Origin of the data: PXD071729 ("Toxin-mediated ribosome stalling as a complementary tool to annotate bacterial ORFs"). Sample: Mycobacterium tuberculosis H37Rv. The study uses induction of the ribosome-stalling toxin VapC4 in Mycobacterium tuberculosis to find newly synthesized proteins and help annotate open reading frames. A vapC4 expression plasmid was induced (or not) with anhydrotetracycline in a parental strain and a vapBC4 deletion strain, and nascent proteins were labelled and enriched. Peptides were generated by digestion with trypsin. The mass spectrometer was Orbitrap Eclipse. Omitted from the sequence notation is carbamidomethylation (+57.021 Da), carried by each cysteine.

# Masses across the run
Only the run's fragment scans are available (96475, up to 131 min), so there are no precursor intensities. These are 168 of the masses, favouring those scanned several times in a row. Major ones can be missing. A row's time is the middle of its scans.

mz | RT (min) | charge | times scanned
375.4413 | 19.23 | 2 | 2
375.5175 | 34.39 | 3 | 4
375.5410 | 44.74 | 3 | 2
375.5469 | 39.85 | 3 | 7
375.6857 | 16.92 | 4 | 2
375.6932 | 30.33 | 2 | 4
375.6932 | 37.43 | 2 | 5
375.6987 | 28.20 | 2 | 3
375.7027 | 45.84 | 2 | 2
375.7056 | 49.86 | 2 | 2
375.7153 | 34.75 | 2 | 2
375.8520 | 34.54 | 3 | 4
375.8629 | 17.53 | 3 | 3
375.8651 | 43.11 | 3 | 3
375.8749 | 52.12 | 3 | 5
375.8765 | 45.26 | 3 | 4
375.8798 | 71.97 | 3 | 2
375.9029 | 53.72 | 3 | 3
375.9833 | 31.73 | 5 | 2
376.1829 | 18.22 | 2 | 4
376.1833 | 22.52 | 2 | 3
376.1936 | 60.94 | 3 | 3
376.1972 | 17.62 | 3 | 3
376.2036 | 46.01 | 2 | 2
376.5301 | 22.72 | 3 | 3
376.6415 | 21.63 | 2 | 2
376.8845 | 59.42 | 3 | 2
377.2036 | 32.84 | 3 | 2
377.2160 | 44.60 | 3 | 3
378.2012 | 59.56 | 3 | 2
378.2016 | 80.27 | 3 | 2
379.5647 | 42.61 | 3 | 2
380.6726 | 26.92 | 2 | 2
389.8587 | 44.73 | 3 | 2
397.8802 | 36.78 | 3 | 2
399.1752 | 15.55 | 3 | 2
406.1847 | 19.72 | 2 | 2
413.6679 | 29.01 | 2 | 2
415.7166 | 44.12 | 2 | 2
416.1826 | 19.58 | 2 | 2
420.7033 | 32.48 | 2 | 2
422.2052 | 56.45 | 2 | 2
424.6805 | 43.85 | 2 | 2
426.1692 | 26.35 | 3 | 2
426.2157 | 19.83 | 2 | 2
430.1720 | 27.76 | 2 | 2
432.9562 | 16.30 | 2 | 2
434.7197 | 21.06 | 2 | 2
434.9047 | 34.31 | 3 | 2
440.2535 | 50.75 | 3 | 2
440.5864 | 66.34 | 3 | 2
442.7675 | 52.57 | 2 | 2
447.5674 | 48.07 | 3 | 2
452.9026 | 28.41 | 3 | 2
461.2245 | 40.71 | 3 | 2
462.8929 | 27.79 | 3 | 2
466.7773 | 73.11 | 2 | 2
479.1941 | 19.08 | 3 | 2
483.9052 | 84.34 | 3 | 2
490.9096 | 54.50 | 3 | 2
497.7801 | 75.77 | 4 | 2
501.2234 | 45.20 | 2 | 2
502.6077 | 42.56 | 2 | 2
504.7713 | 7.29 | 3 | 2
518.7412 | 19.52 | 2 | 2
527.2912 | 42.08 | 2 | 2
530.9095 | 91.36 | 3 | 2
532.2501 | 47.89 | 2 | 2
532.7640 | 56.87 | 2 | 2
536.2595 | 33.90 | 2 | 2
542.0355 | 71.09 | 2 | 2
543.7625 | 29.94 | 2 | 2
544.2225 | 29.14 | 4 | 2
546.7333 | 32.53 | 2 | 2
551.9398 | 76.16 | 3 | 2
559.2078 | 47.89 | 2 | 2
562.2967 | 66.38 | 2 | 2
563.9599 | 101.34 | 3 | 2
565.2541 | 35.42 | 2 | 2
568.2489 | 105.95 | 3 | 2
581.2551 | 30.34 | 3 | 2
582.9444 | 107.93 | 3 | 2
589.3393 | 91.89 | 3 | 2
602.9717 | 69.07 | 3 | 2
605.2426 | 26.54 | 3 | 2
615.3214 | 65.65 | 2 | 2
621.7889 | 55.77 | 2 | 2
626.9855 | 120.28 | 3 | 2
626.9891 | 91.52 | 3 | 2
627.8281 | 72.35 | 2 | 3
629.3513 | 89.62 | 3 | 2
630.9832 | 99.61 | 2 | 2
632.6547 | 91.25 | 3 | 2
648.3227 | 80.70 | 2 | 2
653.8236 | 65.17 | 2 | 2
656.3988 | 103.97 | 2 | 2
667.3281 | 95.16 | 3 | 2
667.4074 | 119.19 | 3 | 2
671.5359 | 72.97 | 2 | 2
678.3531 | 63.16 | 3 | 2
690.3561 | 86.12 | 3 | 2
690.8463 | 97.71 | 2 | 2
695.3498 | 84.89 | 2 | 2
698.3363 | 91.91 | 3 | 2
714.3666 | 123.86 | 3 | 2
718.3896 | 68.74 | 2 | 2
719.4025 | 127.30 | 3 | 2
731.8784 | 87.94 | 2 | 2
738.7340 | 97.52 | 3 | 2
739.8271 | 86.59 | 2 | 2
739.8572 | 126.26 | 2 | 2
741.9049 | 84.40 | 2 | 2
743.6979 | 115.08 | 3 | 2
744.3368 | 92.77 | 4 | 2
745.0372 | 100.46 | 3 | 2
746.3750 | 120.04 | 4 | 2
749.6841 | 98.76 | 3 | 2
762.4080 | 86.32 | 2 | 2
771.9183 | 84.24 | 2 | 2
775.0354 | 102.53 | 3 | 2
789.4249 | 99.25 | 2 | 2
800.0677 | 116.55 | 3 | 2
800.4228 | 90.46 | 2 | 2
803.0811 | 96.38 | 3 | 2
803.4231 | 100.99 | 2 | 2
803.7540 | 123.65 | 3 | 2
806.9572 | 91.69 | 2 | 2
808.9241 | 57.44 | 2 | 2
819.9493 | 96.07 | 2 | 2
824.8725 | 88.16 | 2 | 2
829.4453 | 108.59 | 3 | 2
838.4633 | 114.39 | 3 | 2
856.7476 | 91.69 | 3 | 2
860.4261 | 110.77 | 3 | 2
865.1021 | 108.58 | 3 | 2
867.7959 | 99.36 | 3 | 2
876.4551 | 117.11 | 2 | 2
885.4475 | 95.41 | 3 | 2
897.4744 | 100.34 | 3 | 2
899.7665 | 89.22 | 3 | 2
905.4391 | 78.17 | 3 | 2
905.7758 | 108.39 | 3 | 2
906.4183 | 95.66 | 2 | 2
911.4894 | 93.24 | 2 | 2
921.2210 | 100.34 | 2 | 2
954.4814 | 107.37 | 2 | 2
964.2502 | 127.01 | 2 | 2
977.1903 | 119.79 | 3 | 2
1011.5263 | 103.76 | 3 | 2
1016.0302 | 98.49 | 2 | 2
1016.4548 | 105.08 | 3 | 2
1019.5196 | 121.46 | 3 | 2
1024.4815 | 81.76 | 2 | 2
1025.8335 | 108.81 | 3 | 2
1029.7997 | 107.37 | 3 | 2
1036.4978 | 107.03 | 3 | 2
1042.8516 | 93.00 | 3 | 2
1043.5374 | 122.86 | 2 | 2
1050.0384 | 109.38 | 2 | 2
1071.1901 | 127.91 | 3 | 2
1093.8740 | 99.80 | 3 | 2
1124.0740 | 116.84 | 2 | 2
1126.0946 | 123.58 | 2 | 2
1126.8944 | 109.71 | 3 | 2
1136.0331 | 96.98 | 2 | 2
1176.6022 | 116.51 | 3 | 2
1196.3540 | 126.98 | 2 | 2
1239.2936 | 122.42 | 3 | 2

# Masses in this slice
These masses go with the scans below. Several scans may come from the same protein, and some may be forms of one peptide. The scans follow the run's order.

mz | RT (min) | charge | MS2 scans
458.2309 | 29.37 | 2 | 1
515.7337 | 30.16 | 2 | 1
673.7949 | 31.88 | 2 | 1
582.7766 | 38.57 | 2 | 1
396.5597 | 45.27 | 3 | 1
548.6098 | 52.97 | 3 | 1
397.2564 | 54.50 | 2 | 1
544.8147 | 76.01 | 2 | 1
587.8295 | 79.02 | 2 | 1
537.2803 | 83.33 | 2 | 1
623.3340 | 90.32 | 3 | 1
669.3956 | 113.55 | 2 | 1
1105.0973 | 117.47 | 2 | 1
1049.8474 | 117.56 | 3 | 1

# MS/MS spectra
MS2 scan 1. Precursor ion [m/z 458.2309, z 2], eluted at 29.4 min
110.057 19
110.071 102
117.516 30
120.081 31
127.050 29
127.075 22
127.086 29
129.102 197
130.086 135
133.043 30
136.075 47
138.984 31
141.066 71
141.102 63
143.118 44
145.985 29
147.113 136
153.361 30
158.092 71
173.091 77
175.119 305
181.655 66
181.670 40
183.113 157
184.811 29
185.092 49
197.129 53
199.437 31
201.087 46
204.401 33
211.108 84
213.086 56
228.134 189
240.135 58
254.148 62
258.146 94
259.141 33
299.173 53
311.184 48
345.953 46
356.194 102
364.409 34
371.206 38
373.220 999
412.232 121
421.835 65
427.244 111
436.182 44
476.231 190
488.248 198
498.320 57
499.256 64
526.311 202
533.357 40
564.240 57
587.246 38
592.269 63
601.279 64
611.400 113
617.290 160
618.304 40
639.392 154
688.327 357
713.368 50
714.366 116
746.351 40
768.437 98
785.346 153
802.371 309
Assignments: 175.119 [y1]; 373.220 [y3]; 488.248 [y4]; 617.290 [y5]; 688.327 [y6]; 802.371 [y7]; 228.134 [b2]; 299.173 [b3]; 158.092 [y1-NH3]; 259.141 [y2-NH3]; 356.194 [y3-NH3]; 785.346 [y7-NH3]; 211.108 [b2-NH3]; 173.091 [int AE-CO]; 185.092 [int DP-CO]; 201.087 [int AE]; 213.086 [int DP]
Hits:
- LNAEDPTR - firm, 99%

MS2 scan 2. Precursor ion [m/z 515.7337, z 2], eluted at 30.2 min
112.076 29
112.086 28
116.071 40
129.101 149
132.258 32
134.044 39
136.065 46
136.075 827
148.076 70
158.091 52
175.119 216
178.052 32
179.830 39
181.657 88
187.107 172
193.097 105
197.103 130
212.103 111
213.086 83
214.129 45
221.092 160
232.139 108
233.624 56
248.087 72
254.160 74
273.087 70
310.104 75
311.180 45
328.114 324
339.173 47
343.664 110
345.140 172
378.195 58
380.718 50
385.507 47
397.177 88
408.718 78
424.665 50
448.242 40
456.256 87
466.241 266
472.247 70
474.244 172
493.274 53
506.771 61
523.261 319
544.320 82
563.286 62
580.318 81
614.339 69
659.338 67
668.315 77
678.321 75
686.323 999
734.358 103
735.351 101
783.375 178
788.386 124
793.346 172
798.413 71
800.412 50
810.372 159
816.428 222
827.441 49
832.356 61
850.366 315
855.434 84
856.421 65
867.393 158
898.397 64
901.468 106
Assignments: 134.044 [y1]; 248.087 [y2]; 345.140 [y3]; 810.372 [y7]; 867.393 [y8]; 221.092 [b2]; 474.244 [b4]; 686.323 [b6]; 343.664 [b6++]; 783.375 [b7]; 328.114 [y3-NH3]; 793.346 [y7-NH3]; 397.177 [y7-NH3++]; 850.366 [y8-NH3]; 668.315 [b6-H2O]; 193.097 [a2]; 212.103 [int PN]; 213.086 [int PD]; 254.160 [int PR]; 311.180 [int GPR]; 466.241 [int PRPD]; 112.086 [immonium R-NH3]; 136.075 [immonium Y]
Hits:
- YGPRPDPND - firm, 99%

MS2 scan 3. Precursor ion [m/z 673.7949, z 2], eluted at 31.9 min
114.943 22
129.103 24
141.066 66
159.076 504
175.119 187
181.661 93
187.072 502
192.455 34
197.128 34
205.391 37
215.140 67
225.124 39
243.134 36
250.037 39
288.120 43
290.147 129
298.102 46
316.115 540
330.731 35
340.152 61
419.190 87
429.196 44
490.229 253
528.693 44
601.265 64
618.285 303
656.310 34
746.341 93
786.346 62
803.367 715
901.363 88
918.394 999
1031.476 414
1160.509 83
Assignments: 175.119 [y1]; 290.147 [y2]; 419.190 [y3]; 490.229 [y4]; 618.285 [y5]; 746.341 [y6]; 803.367 [y7]; 918.394 [y8]; 1031.476 [y9]; 1160.509 [y10]; 187.072 [b2]; 316.115 [b3]; 429.196 [b4]; 601.265 [y5-NH3]; 786.346 [y7-NH3]; 901.363 [y8-NH3]; 298.102 [b3-H2O]; 159.076 [a2]; 288.120 [a3]; 215.140 [int EL-CO]; 225.124 [int EL-H2O]; 243.134 [int EL]
Hits:
- DAELDGQQAEDR - firm, 99%

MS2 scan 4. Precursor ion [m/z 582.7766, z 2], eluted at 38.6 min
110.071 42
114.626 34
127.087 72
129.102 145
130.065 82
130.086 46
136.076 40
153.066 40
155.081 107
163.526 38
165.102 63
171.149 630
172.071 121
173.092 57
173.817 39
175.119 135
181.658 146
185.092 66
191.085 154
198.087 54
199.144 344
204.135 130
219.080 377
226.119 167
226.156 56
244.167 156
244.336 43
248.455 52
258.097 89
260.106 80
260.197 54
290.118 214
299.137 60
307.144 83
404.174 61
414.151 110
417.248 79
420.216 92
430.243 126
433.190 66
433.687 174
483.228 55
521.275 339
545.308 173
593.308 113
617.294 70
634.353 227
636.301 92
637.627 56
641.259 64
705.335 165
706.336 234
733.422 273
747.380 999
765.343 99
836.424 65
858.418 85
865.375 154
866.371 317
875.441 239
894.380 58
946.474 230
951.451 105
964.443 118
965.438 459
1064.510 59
Assignments: 175.119 [y1]; 747.380 [y6]; 875.441 [y7]; 946.474 [y8]; 219.080 [b2]; 290.118 [b3]; 858.418 [y7-NH3]; 155.081 [b2-CH4SO]; 226.119 [b3-CH4SO]; 191.085 [a2]
Hits:
- M(ox)AAQPEFAQR - firm, 99%
Probable co-eluting peptide: DPDGSVYPSAR [z=2] - 430.243 [y4]; 593.308 [y5]; 836.424 [y8]; 951.451 [y9]

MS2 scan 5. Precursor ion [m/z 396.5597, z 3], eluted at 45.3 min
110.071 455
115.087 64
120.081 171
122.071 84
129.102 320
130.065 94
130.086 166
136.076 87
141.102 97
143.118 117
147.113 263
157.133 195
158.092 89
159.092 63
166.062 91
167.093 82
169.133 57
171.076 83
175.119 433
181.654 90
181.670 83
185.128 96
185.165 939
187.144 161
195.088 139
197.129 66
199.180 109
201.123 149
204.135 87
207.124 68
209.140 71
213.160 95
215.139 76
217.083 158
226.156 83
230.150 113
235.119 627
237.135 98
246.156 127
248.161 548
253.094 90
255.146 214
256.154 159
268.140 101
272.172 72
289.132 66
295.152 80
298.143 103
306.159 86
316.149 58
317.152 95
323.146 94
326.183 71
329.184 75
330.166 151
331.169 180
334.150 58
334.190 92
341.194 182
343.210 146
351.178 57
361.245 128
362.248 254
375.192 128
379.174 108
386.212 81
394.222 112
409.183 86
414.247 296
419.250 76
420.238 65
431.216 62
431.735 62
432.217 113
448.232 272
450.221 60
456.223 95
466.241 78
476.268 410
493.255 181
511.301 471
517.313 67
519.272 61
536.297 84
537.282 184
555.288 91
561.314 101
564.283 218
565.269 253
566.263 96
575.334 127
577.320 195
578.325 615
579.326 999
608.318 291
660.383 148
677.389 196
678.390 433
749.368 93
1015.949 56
Assignments: none made
Hits: no reliable match

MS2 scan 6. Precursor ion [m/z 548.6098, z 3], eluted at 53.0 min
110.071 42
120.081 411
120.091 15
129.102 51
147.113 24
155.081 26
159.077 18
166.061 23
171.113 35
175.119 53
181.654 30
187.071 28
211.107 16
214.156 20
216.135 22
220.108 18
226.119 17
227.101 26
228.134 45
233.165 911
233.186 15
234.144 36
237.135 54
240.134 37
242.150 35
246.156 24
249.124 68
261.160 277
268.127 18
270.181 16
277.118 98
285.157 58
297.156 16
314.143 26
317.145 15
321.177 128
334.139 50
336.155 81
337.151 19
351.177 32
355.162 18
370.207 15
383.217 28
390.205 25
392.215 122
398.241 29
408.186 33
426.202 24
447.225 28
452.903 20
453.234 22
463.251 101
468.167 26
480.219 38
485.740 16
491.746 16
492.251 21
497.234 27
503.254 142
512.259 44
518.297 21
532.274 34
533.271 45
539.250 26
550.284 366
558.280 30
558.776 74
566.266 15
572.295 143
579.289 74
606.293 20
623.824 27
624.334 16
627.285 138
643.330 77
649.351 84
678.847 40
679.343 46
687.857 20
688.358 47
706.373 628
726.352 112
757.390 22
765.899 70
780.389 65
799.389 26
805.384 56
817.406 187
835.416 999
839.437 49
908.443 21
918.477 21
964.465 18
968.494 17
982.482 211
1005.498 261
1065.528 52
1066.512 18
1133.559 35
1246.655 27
Assignments: 175.119 [y1]; 246.156 [y2]; 383.217 [y3]; 512.259 [y4]; 627.285 [y5]; 314.143 [y5++]; 726.352 [y6]; 839.437 [y7]; 1065.528 [y9]; 533.271 [y9++]; 237.135 [b2]; 351.177 [b3]; 579.289 [b5]; 805.384 [b7]; 918.477 [b8]; 110.071 [immonium H]
Hits:
- VHNLDPELVDEHAR - good, 90%
Probable co-eluting peptide: LFEGVSAASSK [z=2] - 147.113 [y1]; 234.144 [y2]; 261.160 [b2]; 321.177 [y3]; 390.205 [b3]; 392.215 [y4]; 447.225 [b4]; 463.251 [y5]; 550.284 [y6]; 649.351 [y7]; 706.373 [y8]; 835.416 [y9]; 982.482 [y10]

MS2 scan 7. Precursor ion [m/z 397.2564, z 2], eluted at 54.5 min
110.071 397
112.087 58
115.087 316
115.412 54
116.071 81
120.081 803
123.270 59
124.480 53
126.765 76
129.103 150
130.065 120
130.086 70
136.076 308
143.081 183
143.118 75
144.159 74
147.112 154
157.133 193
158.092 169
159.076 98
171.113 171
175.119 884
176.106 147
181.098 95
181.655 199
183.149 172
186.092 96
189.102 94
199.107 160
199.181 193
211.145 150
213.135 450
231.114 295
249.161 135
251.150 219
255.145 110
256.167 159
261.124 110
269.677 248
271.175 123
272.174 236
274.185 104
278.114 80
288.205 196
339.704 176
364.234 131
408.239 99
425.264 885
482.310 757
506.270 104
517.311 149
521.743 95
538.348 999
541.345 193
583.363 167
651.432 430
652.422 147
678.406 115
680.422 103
Assignments: 175.119 [y1]; 288.205 [y2]; 425.264 [y3]; 538.348 [y4]; 269.677 [y4++]; 651.432 [y5]; 143.081 [b2]; 256.167 [b3]; 158.092 [y1-NH3]; 271.175 [y2-NH3]; 408.239 [y3-NH3]; 115.087 [a2]; 364.234 [int LLH]; 110.071 [immonium H]; 112.087 [immonium R-NH3]
Hits:
- AALLHLR - good, 95%

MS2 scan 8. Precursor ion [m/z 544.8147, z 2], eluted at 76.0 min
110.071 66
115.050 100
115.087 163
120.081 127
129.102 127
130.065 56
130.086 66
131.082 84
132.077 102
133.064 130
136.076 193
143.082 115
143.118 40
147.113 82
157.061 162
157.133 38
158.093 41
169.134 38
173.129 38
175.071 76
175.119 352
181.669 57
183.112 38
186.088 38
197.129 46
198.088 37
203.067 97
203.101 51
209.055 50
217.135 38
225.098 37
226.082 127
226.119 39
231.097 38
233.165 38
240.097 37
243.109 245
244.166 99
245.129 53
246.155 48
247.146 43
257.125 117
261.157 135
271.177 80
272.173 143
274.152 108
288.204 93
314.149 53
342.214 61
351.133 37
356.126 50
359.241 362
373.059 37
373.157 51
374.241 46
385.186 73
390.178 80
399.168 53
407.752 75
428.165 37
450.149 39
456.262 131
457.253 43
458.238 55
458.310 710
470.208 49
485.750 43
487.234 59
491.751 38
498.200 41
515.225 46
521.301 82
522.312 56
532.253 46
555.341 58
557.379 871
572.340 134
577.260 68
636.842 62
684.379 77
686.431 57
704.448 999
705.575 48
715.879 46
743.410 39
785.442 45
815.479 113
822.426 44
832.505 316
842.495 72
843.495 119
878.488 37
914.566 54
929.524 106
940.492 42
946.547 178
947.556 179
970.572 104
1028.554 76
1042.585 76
Assignments: 175.119 [y1]; 288.204 [y2]; 359.241 [y3]; 458.310 [y4]; 557.379 [y5]; 704.448 [y6]; 832.505 [y7]; 946.547 [y8]; 143.082 [b2]; 257.125 [b3]; 385.186 [b4]; 532.253 [b5]; 158.093 [y1-NH3]; 271.177 [y2-NH3]; 342.214 [y3-NH3]; 815.479 [y7-NH3]; 929.524 [y8-NH3]; 240.097 [b3-NH3]; 515.225 [b5-NH3]; 115.087 [a2]; 186.088 [int AN]; 243.109 [int NQ]; 247.146 [int FV]; 314.149 [int ANQ]; 390.178 [int NQF]; 120.081 [immonium F]; 947.556 [y8 isotope]
Hits:
- AANQFVVALR - firm, 99%

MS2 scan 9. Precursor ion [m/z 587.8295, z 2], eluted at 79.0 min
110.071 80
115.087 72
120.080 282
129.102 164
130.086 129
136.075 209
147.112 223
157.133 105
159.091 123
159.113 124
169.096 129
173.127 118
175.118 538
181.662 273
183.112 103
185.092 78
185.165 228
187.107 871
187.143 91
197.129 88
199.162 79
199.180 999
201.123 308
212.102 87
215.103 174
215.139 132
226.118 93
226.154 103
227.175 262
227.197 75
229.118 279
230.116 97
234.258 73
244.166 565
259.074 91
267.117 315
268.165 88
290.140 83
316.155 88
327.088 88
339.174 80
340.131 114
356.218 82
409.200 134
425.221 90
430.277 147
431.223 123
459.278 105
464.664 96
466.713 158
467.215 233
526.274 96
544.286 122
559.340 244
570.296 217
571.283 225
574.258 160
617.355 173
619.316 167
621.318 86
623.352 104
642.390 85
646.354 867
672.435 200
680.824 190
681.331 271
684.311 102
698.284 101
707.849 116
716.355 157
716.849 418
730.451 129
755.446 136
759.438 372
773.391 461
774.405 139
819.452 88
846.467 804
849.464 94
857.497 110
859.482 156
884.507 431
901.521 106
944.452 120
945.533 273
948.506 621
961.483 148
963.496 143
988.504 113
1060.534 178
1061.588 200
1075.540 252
Assignments: 175.118 [y1]; 430.277 [y4]; 646.354 [y6]; 759.438 [y7]; 846.467 [y8]; 945.533 [y9]; 229.118 [b2]; 201.123 [a2]
Hits:
- LDVSISEAALR with an M+1 precursor - firm, 99%

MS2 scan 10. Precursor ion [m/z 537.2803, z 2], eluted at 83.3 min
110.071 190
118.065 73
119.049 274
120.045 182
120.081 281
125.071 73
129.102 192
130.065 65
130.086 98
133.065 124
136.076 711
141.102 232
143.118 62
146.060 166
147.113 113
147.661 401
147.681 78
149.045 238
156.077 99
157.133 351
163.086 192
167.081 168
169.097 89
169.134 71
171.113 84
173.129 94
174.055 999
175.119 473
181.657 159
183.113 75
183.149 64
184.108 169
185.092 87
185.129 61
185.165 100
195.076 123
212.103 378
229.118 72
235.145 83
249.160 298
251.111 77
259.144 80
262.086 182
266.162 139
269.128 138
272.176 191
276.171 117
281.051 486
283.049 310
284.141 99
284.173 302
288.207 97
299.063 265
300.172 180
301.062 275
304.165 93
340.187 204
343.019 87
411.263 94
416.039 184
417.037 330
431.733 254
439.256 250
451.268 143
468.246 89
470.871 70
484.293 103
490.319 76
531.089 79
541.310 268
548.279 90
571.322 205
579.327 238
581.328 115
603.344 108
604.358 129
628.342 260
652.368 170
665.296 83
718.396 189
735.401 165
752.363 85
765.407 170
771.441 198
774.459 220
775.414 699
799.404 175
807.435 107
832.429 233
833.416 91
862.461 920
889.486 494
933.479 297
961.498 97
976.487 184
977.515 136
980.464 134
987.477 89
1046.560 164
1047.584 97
Assignments: 175.119 [y1]; 288.207 [y2]; 451.268 [y3]; 579.327 [y4]; 765.407 [y5]; 862.461 [y6]; 431.733 [y6++]; 212.103 [b2]; 195.076 [b2-NH3]; 184.108 [a2]; 136.076 [immonium Y]
Hits:
- PNPWQYIR - firm, 99%

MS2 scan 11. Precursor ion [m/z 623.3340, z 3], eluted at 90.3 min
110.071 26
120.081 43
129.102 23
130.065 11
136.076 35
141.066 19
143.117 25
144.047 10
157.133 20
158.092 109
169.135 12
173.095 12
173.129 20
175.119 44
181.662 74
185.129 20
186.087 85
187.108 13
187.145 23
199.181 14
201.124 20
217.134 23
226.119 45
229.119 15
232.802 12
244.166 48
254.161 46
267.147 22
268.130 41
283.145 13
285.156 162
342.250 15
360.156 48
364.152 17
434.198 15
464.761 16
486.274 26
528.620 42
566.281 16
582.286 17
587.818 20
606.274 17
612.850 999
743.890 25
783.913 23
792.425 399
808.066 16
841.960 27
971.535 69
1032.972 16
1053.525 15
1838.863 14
Assignments: 175.119 [y1]; 971.535 [y9]; 486.274 [y9++]; 612.850 [y11++]; 743.890 [y13++]; 792.425 [y14++]; 528.620 [y14+++]; 841.960 [y15++]; 186.087 [b2]; 285.156 [b3]; 783.913 [y14-NH3++]; 267.147 [b3-H2O]; 268.130 [b3-NH3]; 158.092 [a2]; 254.161 [int PR]; 360.156 [int PFD]; 120.081 [immonium F]
Hits:
- NAVPFDPRPPMITSGLR - good, 90%

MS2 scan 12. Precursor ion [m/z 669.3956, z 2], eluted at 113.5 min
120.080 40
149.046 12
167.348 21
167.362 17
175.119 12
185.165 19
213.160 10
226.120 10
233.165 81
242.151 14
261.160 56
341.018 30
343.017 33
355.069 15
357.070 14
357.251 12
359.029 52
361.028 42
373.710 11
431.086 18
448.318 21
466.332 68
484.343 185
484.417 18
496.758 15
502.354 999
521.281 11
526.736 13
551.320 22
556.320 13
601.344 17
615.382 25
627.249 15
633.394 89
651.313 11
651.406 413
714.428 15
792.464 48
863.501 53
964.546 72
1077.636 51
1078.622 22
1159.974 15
Assignments: 551.320 [y5]; 792.464 [y8]; 863.501 [y9]; 964.546 [y10]; 1077.636 [y11]; 261.160 [b2]; 233.165 [a2]; 120.080 [immonium F]
Hits:
- FLLTAGAIGSLFK - good, 90%

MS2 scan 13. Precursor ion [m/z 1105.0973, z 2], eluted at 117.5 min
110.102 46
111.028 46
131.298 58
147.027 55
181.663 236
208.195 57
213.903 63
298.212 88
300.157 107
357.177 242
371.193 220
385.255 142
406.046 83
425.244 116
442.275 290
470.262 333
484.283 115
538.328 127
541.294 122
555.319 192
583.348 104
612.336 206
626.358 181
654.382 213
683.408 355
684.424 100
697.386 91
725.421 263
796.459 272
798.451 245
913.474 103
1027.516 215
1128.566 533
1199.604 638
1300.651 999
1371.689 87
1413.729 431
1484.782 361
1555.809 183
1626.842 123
Assignments: 385.255 [y3]; 442.275 [y4]; 798.451 [y7]; 913.474 [y8]; 1027.516 [y9]; 1128.566 [y10]; 1199.604 [y11]; 1300.651 [y12]; 1413.729 [y13]; 1484.782 [y14]; 1555.809 [y15]; 1626.842 [y16]; 357.177 [b4]; 470.262 [b5]; 583.348 [b6]; 654.382 [b7]; 725.421 [b8]; 796.459 [b9]; 298.212 [int LIA]; 300.157 [int ADL]
Hits:
- AVADLIAAALTATNDDQLGPLR - firm, 99%

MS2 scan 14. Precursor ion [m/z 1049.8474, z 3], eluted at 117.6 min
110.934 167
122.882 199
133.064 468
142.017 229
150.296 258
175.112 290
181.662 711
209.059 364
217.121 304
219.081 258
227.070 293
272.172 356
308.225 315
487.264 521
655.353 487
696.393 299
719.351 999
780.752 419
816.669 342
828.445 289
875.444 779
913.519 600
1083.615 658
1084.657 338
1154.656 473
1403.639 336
Assignments: 272.172 [y2]; 487.264 [y5]; 913.519 [y9]; 1083.615 [y11]; 1154.656 [y12]
Hits:
- ASISGAEVGCQGEVGSAAAM(ox)AAAGLAEILGGTPR with an M+2 precursor - tentative, 60%
- none of these - tentative, 40%

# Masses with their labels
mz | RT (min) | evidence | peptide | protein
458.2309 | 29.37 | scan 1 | LNAEDPTR | sdaA
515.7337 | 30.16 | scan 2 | YGPRPDPND | Rv2742A
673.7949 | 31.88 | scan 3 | DAELDGQQAEDR | sdaA
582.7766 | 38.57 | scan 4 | M(ox)AAQPEFAQR | sdaA
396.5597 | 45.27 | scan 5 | unknown | -
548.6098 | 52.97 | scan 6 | VHNLDPELVDEHAR | Rv2742A
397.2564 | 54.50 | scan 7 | AALLHLR | sdaA
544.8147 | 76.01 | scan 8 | AANQFVVALR | sdaA
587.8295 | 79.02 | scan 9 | LDVSISEAALR with an M+1 precursor | sdaA
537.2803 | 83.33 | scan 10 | PNPWQYIR | Rv2742A
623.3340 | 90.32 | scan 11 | NAVPFDPRPPMITSGLR | sdaA
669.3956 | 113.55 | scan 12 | FLLTAGAIGSLFK | sdaA
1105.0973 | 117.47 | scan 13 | AVADLIAAALTATNDDQLGPLR | sdaA
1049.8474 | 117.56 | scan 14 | ASISGAEVGCQGEVGSAAAM(ox)AAAGLAEILGGTPR with an M+2 precursor (uncertain) | sdaA, if the peptide is right

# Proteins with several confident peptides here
- Scans 1, 3, 4, 7, 8, 9, 11, 12 and 13: 9 peptides of Serine hydroxymethyltransferase (sdaA, A0A655HRF4). These scans cover residues 277-286, 329-340, 351-367, 385-406, 453-462, 612-622, 635-641, 675-682 and 745-757 of its 888 residues. Scan 14 may belong here too.
- Scans 2, 6 and 10: 3 peptides of Uncharacterized protein Rv2742A (Rv2742A, P0DMQ8). These scans cover residues 10-17, 99-112 and 126-134 of its 134 residues.